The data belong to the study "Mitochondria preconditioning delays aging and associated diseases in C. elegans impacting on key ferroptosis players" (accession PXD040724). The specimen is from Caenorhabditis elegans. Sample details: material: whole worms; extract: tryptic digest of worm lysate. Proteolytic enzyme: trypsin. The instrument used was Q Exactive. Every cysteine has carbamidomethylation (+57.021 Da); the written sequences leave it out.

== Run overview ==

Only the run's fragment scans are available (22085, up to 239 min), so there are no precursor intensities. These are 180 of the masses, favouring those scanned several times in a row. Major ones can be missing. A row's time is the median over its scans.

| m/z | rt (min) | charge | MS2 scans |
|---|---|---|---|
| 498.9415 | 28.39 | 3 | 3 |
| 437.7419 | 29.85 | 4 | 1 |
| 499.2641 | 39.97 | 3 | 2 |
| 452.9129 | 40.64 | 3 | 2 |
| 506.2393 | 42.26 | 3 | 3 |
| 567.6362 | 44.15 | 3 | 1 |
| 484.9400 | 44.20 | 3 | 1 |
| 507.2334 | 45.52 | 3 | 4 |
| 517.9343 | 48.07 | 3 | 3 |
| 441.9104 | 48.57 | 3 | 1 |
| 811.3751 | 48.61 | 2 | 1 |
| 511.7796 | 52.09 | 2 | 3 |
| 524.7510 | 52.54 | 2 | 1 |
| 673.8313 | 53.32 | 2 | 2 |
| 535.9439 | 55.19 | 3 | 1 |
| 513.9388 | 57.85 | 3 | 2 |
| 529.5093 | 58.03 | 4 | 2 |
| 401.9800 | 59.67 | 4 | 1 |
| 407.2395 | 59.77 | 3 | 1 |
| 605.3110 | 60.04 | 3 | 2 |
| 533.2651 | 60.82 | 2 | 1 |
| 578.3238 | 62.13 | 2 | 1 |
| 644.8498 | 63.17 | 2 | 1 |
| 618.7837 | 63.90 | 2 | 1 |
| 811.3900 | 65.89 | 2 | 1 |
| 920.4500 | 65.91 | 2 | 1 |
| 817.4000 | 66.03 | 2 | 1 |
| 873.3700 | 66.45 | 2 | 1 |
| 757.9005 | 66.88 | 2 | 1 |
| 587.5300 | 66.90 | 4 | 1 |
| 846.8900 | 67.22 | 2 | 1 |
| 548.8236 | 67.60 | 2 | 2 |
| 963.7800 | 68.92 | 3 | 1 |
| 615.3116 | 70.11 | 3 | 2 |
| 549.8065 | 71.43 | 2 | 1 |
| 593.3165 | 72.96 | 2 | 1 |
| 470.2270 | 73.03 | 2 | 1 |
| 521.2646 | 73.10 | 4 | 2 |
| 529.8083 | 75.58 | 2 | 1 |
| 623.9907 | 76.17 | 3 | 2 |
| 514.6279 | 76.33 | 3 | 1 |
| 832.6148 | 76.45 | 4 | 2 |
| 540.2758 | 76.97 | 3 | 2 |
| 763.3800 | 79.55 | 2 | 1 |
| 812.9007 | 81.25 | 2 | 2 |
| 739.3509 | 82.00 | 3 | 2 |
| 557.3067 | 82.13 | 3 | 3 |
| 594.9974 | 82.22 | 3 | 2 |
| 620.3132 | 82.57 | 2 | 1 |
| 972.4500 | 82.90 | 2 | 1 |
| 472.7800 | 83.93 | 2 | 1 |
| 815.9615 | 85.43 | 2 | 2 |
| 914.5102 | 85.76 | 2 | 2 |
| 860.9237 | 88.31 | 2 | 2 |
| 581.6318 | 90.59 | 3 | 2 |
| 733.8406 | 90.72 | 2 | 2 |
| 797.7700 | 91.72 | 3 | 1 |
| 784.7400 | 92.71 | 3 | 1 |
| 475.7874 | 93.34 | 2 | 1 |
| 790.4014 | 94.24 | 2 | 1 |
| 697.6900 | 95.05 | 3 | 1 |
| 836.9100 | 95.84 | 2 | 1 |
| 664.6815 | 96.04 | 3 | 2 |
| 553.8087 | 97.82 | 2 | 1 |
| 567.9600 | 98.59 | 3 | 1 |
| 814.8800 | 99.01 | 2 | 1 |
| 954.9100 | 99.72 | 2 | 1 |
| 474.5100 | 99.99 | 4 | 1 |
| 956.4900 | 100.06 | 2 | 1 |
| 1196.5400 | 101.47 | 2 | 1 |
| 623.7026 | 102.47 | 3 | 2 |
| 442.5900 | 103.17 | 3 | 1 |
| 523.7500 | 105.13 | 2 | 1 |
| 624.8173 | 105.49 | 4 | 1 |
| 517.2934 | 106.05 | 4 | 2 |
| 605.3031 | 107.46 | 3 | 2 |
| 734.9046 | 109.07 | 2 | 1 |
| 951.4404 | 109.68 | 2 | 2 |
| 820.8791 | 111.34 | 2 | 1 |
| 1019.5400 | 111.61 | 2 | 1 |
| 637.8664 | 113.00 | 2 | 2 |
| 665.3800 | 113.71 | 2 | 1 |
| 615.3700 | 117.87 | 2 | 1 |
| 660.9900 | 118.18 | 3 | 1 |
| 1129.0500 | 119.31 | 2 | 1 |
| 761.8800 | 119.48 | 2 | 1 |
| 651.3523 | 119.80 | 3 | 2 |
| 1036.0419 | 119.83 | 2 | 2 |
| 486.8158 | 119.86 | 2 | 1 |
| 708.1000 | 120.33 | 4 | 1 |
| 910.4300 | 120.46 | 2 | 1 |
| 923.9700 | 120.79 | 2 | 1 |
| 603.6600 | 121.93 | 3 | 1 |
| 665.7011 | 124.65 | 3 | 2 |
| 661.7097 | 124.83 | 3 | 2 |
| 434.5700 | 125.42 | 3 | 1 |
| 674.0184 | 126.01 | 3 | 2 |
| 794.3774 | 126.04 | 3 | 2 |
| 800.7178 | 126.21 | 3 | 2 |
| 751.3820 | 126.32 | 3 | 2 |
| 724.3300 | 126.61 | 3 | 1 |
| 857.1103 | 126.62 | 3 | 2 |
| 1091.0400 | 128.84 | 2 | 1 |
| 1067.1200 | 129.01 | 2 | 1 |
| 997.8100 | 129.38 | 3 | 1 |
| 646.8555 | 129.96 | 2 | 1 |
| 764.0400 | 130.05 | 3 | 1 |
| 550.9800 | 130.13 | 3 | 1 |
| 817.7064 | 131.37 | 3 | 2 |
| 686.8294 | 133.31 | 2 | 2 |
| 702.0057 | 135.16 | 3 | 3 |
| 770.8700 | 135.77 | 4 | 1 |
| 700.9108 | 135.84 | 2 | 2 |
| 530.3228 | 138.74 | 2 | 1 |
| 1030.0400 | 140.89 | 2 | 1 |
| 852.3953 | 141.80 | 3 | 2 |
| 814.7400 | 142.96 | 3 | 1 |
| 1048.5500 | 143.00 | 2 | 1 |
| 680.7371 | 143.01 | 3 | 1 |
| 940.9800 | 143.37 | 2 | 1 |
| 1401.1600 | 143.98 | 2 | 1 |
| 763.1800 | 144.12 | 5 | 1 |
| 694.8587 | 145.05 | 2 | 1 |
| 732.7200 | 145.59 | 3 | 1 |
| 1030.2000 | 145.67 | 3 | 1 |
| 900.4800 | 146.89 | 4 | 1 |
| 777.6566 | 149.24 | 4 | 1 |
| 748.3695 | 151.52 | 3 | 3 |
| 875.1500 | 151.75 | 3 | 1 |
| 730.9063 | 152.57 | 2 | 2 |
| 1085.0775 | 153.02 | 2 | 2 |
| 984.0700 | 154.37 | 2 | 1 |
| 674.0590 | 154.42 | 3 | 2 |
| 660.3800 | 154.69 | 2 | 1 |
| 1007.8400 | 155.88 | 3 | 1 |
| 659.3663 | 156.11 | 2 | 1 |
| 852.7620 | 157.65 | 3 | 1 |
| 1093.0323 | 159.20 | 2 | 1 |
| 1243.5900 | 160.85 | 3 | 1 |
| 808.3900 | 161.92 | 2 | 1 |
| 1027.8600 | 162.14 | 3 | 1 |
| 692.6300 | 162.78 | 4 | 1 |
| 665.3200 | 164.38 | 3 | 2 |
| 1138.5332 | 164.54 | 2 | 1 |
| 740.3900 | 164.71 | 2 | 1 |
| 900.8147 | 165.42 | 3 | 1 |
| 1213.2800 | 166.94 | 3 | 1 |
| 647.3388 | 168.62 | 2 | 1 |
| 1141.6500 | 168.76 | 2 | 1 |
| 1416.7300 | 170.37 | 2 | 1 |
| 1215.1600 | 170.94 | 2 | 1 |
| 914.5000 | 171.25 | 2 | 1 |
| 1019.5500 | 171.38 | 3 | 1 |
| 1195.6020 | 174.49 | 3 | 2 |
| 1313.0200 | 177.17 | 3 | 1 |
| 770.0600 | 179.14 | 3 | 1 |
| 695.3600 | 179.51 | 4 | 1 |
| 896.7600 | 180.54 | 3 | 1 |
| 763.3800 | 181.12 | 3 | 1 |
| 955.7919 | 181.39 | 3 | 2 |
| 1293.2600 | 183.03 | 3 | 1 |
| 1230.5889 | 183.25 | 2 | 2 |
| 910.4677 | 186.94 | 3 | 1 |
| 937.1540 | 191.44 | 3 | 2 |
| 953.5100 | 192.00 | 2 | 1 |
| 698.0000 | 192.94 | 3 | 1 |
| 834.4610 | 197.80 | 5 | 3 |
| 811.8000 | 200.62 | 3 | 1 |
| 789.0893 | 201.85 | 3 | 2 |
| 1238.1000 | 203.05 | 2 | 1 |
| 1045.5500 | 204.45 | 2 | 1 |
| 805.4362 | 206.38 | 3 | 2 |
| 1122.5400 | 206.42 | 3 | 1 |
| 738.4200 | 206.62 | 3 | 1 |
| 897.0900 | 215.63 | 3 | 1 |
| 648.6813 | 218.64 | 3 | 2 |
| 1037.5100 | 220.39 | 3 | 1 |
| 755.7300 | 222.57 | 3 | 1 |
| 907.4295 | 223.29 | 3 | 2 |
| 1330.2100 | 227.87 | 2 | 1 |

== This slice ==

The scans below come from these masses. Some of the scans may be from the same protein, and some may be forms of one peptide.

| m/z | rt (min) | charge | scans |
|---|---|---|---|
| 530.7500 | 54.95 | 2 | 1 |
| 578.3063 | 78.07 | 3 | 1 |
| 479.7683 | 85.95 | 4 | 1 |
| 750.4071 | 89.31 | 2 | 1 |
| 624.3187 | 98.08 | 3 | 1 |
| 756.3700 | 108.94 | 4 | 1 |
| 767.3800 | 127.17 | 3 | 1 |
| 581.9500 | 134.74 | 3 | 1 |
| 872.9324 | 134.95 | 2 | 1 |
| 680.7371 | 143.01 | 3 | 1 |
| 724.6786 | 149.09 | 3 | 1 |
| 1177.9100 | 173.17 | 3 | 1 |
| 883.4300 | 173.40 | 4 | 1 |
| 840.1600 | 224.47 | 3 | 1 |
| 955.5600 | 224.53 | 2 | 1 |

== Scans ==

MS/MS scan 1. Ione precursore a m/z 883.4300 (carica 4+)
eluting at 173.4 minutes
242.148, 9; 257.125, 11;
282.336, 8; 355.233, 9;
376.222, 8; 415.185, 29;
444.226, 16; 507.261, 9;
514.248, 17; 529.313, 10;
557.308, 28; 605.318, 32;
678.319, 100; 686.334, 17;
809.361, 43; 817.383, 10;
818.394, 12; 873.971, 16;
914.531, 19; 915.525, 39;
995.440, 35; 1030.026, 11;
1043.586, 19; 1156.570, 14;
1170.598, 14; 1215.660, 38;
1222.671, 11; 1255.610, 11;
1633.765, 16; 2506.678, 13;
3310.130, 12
Matched peaks: 678.319 = y5, 809.361 = y6, 995.440 = y7, 1633.765 = y13, 817.383 = y13 2+, 444.226 = b4, 557.308 = b5, 529.313 = a5
Proposed sequence: VICAILENNQTEEGINVPTAIQQWMPENYR 0.60
From: Probable serine--tRNA ligase, cytoplasmic (sars-1, Q18678), if the peptide is right

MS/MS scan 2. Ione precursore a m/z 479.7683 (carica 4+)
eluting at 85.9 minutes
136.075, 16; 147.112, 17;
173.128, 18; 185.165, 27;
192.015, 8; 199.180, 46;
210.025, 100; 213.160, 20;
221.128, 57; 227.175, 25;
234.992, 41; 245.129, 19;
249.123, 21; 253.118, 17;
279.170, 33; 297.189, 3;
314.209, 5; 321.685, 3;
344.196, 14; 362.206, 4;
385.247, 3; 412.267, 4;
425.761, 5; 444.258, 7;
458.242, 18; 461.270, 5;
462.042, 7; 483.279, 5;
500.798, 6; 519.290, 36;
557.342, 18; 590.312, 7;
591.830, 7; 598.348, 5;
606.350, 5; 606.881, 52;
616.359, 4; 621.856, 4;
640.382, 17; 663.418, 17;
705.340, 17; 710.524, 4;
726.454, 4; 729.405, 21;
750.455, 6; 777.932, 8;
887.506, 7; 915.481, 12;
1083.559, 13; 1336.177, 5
Matched peaks: 147.112 = y1, 461.270 = y4, 590.312 = y5, 705.340 = y6, 915.481 = y8, 458.242 = y8 2+, 1083.559 = y10, 729.405 = y13 2+, 777.932 = y14 2+, 249.123 = b2, 362.206 = b3, 344.196 = b3-H2O, 221.128 = a2, 297.189 = int. KPA, 640.382 = int. PFVKPA
Proposed sequence: TFIPFVKPAPIDEDAKK 0.99
From: Probable serine--tRNA ligase, cytoplasmic (sars-1, Q18678)

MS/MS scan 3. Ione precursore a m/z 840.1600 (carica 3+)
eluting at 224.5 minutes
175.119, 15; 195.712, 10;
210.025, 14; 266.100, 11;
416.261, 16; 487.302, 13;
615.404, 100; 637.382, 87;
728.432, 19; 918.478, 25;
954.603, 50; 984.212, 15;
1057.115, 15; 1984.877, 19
Matched peaks: 175.119 = y1, 416.261 = y3, 487.302 = y4, 728.432 = y6, 954.603 = y8
Proposed sequence: GYFLKGPLVFLEQAIIQLALQR via the M+1 peak 0.60
From: Probable serine--tRNA ligase, cytoplasmic (sars-1, Q18678), if the peptide is right

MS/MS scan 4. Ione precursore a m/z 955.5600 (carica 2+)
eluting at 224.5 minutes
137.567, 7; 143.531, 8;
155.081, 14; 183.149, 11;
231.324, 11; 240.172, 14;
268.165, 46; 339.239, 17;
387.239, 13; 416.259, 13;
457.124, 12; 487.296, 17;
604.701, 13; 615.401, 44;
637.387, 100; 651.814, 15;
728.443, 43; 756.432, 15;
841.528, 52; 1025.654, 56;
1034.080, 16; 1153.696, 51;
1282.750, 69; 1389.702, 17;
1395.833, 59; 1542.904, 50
Matched peaks: 416.259 = y3, 487.296 = y4, 728.443 = y6, 841.528 = y7, 1025.654 = y9, 1153.696 = y10, 1282.750 = y11, 1395.833 = y12, 1542.904 = y13, 155.081 = b2, 268.165 = b3, 756.432 = b7, 240.172 = a3
Proposed sequence: GPLVFLEQAIIQLALQR via the M+1 peak 0.99
From: Probable serine--tRNA ligase, cytoplasmic (sars-1, Q18678)

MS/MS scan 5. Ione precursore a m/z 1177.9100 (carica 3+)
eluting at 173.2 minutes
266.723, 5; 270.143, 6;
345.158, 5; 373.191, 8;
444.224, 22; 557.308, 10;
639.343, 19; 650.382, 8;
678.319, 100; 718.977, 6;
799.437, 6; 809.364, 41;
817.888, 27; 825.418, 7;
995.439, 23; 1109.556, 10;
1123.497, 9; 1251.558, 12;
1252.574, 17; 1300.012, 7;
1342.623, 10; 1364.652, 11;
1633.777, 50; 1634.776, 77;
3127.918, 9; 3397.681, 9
Matched peaks: 678.319 = y5, 809.364 = y6, 995.439 = y7, 1123.497 = y8, 1251.558 = y9, 1364.652 = y10, 1633.777 = y13, 373.191 = b3, 444.224 = b4, 557.308 = b5, 799.437 = b7, 270.143 = int. PTA, 345.158 = int. ICA, 639.343 = int. PTAIQQ, 1634.776 = y13 isotope
Proposed sequence: VICAILENNQTEEGINVPTAIQQWMPENYR via the M+1 peak 0.65 or VICAILENN(+0.98)QTEEGINVPTAIQQWMPENYR 0.10 or VICAILENNQTEEGIN(+0.98)VPTAIQQWMPENYR 0.05 or VICAILEN(+0.98)NQTEEGINVPTAIQQWMPENYR 0.05
From: Probable serine--tRNA ligase, cytoplasmic (sars-1, Q18678)

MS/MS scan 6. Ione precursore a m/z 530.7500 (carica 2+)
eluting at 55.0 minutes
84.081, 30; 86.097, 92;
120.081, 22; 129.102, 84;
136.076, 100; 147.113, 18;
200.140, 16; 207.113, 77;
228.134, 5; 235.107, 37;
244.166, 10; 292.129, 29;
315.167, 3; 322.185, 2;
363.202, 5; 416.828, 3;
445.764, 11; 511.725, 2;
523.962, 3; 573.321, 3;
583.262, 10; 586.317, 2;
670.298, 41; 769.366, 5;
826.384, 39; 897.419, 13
Matched peaks: 322.185 = y2, 583.262 = y4, 670.298 = y5, 769.366 = y6, 826.384 = y7, 897.419 = y8, 235.107 = b2, 292.129 = b3, 207.113 = a2, 228.134 = int. AGV, 315.167 = int. AGVS, 120.081 = imm(F), 136.076 = imm(Y)
Proposed sequence: YAGVSTCFR 0.99
From: Probable serine--tRNA ligase, cytoplasmic (sars-1, Q18678)

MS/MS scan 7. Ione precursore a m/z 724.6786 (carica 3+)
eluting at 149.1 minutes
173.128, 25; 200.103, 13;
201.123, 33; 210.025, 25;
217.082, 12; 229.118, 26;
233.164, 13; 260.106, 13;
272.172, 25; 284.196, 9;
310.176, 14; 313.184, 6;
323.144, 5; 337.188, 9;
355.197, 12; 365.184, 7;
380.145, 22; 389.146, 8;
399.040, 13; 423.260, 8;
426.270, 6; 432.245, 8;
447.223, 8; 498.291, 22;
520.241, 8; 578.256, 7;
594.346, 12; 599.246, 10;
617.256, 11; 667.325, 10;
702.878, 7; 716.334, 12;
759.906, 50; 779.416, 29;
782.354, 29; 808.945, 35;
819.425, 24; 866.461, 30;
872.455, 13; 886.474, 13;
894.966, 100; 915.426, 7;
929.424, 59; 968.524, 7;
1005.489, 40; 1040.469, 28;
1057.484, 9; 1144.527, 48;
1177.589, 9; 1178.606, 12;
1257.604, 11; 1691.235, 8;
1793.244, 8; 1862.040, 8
Matched peaks: 310.176 = y2, 423.260 = y3, 667.325 = y5, 782.354 = y6, 929.424 = y7, 1057.484 = y8, 1144.527 = y9, 1257.604 = y10, 229.118 = b2, 617.256 = b5, 716.334 = b6, 915.426 = b8, 1040.469 = y8-NH3, 520.241 = y8-H2O 2+, 599.246 = b5-H2O, 201.123 = a2, 389.146 = int. MQE
Proposed sequence: EVMQEVAQLSQFDDELYK 0.99
From: Probable serine--tRNA ligase, cytoplasmic (sars-1, Q18678)

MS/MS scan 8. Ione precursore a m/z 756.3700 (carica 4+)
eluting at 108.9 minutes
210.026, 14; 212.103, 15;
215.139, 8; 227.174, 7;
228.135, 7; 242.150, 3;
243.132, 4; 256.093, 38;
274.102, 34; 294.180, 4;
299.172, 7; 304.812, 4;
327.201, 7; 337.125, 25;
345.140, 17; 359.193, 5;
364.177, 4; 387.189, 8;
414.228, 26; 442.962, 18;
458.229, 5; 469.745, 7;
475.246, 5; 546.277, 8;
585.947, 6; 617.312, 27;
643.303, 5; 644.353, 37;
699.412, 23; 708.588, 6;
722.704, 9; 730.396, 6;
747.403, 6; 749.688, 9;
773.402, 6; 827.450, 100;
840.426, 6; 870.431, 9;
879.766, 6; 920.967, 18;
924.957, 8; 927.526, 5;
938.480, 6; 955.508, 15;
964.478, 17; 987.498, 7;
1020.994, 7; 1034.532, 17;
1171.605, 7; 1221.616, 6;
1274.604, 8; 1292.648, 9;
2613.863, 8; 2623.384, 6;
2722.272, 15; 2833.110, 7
Matched peaks: 475.246 = y3, 546.277 = y4, 617.312 = y5, 730.396 = y6, 827.450 = y7, 414.228 = y7 2+, 955.508 = y8, 274.102 = b3, 387.189 = b4, 458.229 = b5, 938.480 = y8-NH3, 469.745 = y8-NH3 2+, 256.093 = b3-H2O, 359.193 = a4, 215.139 = int. EI-CO, 227.174 = int. LI, 242.150 = int. IAG, 243.132 = int. EI, 345.140 = int. SEQ
Proposed sequence: GSEIAGDTSVDEKYLIATSEQPIAAYHR via the M+1 peak 0.90
From: Probable serine--tRNA ligase, cytoplasmic (sars-1, Q18678)

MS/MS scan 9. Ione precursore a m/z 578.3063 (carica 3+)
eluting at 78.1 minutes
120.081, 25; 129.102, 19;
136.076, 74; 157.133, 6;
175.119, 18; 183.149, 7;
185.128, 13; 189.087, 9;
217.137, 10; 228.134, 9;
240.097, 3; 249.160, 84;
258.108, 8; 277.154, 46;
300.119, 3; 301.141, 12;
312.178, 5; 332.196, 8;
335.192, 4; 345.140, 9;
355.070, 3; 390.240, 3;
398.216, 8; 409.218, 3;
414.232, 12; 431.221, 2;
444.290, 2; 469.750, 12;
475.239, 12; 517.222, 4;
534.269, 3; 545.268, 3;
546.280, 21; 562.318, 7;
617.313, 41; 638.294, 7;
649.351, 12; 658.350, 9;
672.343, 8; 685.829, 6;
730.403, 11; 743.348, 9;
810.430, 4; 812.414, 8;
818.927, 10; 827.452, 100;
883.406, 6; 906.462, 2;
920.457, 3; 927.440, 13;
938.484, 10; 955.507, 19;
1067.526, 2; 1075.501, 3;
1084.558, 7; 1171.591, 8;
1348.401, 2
Matched peaks: 175.119 = y1, 312.178 = y2, 475.239 = y3, 546.280 = y4, 617.313 = y5, 730.403 = y6, 827.452 = y7, 414.232 = y7 2+, 955.507 = y8, 1084.558 = y9, 1171.591 = y10, 672.343 = y12 2+, 277.154 = b2, 390.240 = b3, 562.318 = b5, 649.351 = b6, 906.462 = b8, 810.430 = y7-NH3, 938.484 = y8-NH3, 469.750 = y8-NH3 2+, 1067.526 = y9-NH3, 534.269 = y9-NH3 2+, 249.160 = a2, 157.133 = int. IA-CO, 185.128 = int. IA, 189.087 = int. TS, 240.097 = int. EQ-H2O, 258.108 = int. EQ, 345.140 = int. SEQ, 136.076 = imm(Y)
Proposed sequence: YLIATSEQPIAAYHR 0.99
From: Probable serine--tRNA ligase, cytoplasmic (sars-1, Q18678)

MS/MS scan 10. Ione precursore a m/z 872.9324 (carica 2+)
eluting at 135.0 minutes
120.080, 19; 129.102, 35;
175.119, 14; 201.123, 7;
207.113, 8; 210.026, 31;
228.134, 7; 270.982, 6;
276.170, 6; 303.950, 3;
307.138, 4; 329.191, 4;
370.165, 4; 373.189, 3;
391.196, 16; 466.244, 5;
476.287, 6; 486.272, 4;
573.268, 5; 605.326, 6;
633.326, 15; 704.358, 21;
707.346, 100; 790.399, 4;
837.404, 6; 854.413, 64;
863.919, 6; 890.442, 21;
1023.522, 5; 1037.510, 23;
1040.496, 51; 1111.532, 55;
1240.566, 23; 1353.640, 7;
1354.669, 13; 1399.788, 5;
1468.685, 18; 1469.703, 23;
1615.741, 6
Matched peaks: 175.119 = y1, 466.244 = y4, 707.346 = y7, 854.413 = y8, 1040.496 = y9, 1111.532 = y10, 1240.566 = y11, 1353.640 = y12, 1468.685 = y13, 1615.741 = y14, 276.170 = b2, 391.196 = b3, 633.326 = b5, 704.358 = b6, 890.442 = b7, 1037.510 = b8, 373.189 = b3-H2O, 486.272 = b4-H2O, 605.326 = a5, 863.919 = parent-NH3 2+, 120.080 = imm(F)
Proposed sequence: KFDLEAWFPGSGAYR via the M+1 peak 0.99
From: Probable serine--tRNA ligase, cytoplasmic (sars-1, Q18678)

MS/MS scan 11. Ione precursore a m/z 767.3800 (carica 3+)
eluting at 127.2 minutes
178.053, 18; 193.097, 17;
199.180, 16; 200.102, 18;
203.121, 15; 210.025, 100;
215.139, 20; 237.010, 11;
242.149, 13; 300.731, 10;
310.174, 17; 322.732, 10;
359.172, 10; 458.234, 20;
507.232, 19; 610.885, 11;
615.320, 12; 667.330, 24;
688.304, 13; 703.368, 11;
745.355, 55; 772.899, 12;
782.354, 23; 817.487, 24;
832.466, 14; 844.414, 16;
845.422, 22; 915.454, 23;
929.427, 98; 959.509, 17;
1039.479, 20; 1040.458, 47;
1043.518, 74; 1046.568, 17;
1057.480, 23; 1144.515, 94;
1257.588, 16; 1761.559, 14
Relative to scan 7, the neutral mass is about 128.10 Da heavier. Recurring here: scan 7's y2, y5, y6, y7, y8, y9 and y10. Moved by the same mass: scan 7's b5 to 745.355 (b6 here), b8 to 1043.518 (b9 here).
Matched peaks: 310.174 = y2, 667.330 = y5, 782.354 = y6, 929.427 = y7, 1057.480 = y8, 1144.515 = y9, 1257.588 = y10, 745.355 = b6, 844.414 = b7, 915.454 = b8, 458.234 = b8 2+, 1043.518 = b9, 1039.479 = y8-H2O, 1040.458 = y8-NH3, 200.102 = int. AQ, 242.149 = int. QL, 359.172 = int. VMQ
Proposed sequence: KEVMQEVAQLSQFDDELYK 0.99
From: Probable serine--tRNA ligase, cytoplasmic (sars-1, Q18678)

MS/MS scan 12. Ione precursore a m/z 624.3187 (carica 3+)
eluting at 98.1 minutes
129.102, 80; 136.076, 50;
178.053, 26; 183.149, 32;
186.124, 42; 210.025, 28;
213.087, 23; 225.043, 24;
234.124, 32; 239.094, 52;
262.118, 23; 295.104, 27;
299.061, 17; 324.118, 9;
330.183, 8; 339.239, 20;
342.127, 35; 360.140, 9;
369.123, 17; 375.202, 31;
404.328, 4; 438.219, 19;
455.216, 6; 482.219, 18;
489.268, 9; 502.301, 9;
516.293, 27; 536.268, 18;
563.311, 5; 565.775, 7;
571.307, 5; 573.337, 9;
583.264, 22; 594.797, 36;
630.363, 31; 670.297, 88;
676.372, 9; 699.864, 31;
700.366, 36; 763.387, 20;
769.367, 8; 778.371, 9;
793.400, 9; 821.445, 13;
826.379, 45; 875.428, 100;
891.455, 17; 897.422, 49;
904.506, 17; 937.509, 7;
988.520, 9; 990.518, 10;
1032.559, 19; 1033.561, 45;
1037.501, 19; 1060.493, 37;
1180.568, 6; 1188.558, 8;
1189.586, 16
Compared with scan 6, the neutral mass is about 810.45 Da heavier. Recurring here: that scan's y4, y5, y6, y7 and y8.
Matched peaks: 482.219 = y3, 583.264 = y4, 670.297 = y5, 769.367 = y6, 826.379 = y7, 897.422 = y8, 1060.493 = y9, 594.797 = y10 2+, 699.864 = y12 2+, 360.140 = b3, 213.087 = b2-H2O, 342.127 = b3-H2O, 455.216 = b4-H2O, 339.239 = int. PIK, 502.301 = int. PIKY, 573.337 = int. PIKYA, 630.363 = int. PIKYAG, 136.076 = imm(Y), 700.366 = y12 2+ isotope
Proposed sequence: ETELPIKYAGVSTCFR 0.99
From: Probable serine--tRNA ligase, cytoplasmic (sars-1, Q18678)

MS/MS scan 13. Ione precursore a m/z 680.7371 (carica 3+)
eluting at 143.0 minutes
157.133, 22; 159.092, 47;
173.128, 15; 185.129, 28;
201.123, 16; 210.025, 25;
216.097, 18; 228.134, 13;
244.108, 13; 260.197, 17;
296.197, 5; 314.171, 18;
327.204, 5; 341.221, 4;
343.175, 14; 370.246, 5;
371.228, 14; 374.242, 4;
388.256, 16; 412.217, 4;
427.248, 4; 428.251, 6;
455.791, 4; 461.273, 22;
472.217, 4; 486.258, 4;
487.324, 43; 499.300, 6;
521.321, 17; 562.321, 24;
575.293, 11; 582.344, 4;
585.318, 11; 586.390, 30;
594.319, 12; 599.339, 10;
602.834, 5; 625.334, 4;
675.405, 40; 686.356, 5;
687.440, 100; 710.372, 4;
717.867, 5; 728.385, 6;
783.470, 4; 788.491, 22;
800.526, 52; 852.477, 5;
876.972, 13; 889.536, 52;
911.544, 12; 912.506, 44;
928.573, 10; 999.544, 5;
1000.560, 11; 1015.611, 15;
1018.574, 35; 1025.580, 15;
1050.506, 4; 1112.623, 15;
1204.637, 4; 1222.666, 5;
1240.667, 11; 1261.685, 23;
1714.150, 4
Matched peaks: 260.197 = y2, 388.256 = y3, 487.324 = y4, 586.390 = y5, 687.440 = y6, 800.526 = y7, 928.573 = y8, 1015.611 = y9, 185.129 = b2, 314.171 = b3, 783.470 = b7, 912.506 = b8, 1025.580 = b9, 1112.623 = b10, 1240.667 = b11, 370.246 = y3-H2O, 371.228 = y3-NH3, 455.791 = y8-H2O 2+, 499.300 = y9-H2O 2+, 1222.666 = b11-H2O, 157.133 = a2, 173.128 = int. LS-CO, 201.123 = int. LS, 216.097 = int. SQ, 228.134 = int. VQ, 327.204 = int. VVQ, 341.221 = int. VQL, 428.251 = int. TVVQ, 486.258 = int. KIDE
Proposed sequence: LAELKIDELSQLTVVQLK 0.99
From: Probable serine--tRNA ligase, cytoplasmic (sars-1, Q18678)

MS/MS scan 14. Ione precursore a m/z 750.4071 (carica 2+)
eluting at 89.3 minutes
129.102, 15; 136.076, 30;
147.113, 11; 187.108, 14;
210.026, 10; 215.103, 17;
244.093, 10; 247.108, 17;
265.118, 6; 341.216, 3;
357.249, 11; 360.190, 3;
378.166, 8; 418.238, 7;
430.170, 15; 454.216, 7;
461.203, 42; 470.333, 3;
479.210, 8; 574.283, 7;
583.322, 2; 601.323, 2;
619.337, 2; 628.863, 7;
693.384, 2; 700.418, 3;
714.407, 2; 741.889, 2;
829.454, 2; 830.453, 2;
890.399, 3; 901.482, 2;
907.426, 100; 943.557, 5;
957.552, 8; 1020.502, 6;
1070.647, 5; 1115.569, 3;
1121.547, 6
Matched peaks: 147.113 = y1, 357.249 = y3, 470.333 = y4, 700.418 = y6, 829.454 = y7, 957.552 = y8, 1070.647 = y9, 628.863 = y10 2+, 693.384 = y11 2+, 244.093 = b2, 430.170 = b3, 129.102 = y1-H2O, 741.889 = parent-NH3 2+, 830.453 = y7 isotope
Proposed sequence: NEWIKETELPIK 0.99
From: Probable serine--tRNA ligase, cytoplasmic (sars-1, Q18678)

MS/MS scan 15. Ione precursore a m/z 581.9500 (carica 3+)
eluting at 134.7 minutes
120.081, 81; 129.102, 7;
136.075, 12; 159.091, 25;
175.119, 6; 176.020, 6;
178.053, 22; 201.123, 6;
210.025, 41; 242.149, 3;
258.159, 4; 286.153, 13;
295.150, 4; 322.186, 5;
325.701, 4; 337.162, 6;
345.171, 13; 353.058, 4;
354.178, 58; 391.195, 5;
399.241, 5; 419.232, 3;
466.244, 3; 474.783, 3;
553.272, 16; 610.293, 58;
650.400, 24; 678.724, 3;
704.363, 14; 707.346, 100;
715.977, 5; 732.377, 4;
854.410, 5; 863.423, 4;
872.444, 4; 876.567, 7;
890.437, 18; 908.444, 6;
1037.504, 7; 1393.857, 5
Matched peaks: 175.119 = y1, 466.244 = y4, 553.272 = y5, 610.293 = y6, 707.346 = y7, 354.178 = y7 2+, 854.410 = y8, 391.195 = b3, 704.363 = b6, 890.437 = b7, 1037.504 = b8, 345.171 = y7-H2O 2+, 258.159 = b2-H2O, 872.444 = b7-H2O, 120.081 = imm(F), 136.075 = imm(Y), 159.091 = imm(W)
Proposed sequence: KFDLEAWFPGSGAYR 0.90
From: Probable serine--tRNA ligase, cytoplasmic (sars-1, Q18678)

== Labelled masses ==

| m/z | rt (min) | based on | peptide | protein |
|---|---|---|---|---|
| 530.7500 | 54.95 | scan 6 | YAGVSTCFR | sars-1 |
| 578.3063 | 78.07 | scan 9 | YLIATSEQPIAAYHR | sars-1 |
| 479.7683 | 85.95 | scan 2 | TFIPFVKPAPIDEDAKK | sars-1 |
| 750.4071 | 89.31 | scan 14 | NEWIKETELPIK | sars-1 |
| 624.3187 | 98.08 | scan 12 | ETELPIKYAGVSTCFR | sars-1 |
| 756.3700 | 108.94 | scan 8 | GSEIAGDTSVDEKYLIATSEQPIAAYHR via the M+1 peak | sars-1 |
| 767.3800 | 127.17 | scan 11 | KEVMQEVAQLSQFDDELYK | sars-1 |
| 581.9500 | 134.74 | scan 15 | KFDLEAWFPGSGAYR | sars-1 |
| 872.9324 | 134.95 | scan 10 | KFDLEAWFPGSGAYR via the M+1 peak | sars-1 |
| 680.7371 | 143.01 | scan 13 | LAELKIDELSQLTVVQLK | sars-1 |
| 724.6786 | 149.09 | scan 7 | EVMQEVAQLSQFDDELYK | sars-1 |
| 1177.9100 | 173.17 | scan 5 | VICAILENNQTEEGINVPTAIQQWMPENYR via the M+1 peak (uncertain) | sars-1 |
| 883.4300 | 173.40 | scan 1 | VICAILENNQTEEGINVPTAIQQWMPENYR (uncertain) | sars-1, if the peptide is right |
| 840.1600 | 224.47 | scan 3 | GYFLKGPLVFLEQAIIQLALQR via the M+1 peak (uncertain) | sars-1, if the peptide is right |
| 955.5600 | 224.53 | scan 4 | GPLVFLEQAIIQLALQR via the M+1 peak | sars-1 |

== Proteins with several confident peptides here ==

- Scans 2, 4, 5, 6, 7, 8, 9, 10, 11, 12, 13, 14 and 15: 12 peptides of Probable serine--tRNA ligase, cytoplasmic (sars-1, Q18678). These scans cover residues 88-105, 198-214, 231-249, 254-302, 376-390 and 436-482 of its 487 residues. Scans 1 and 3 may belong here too.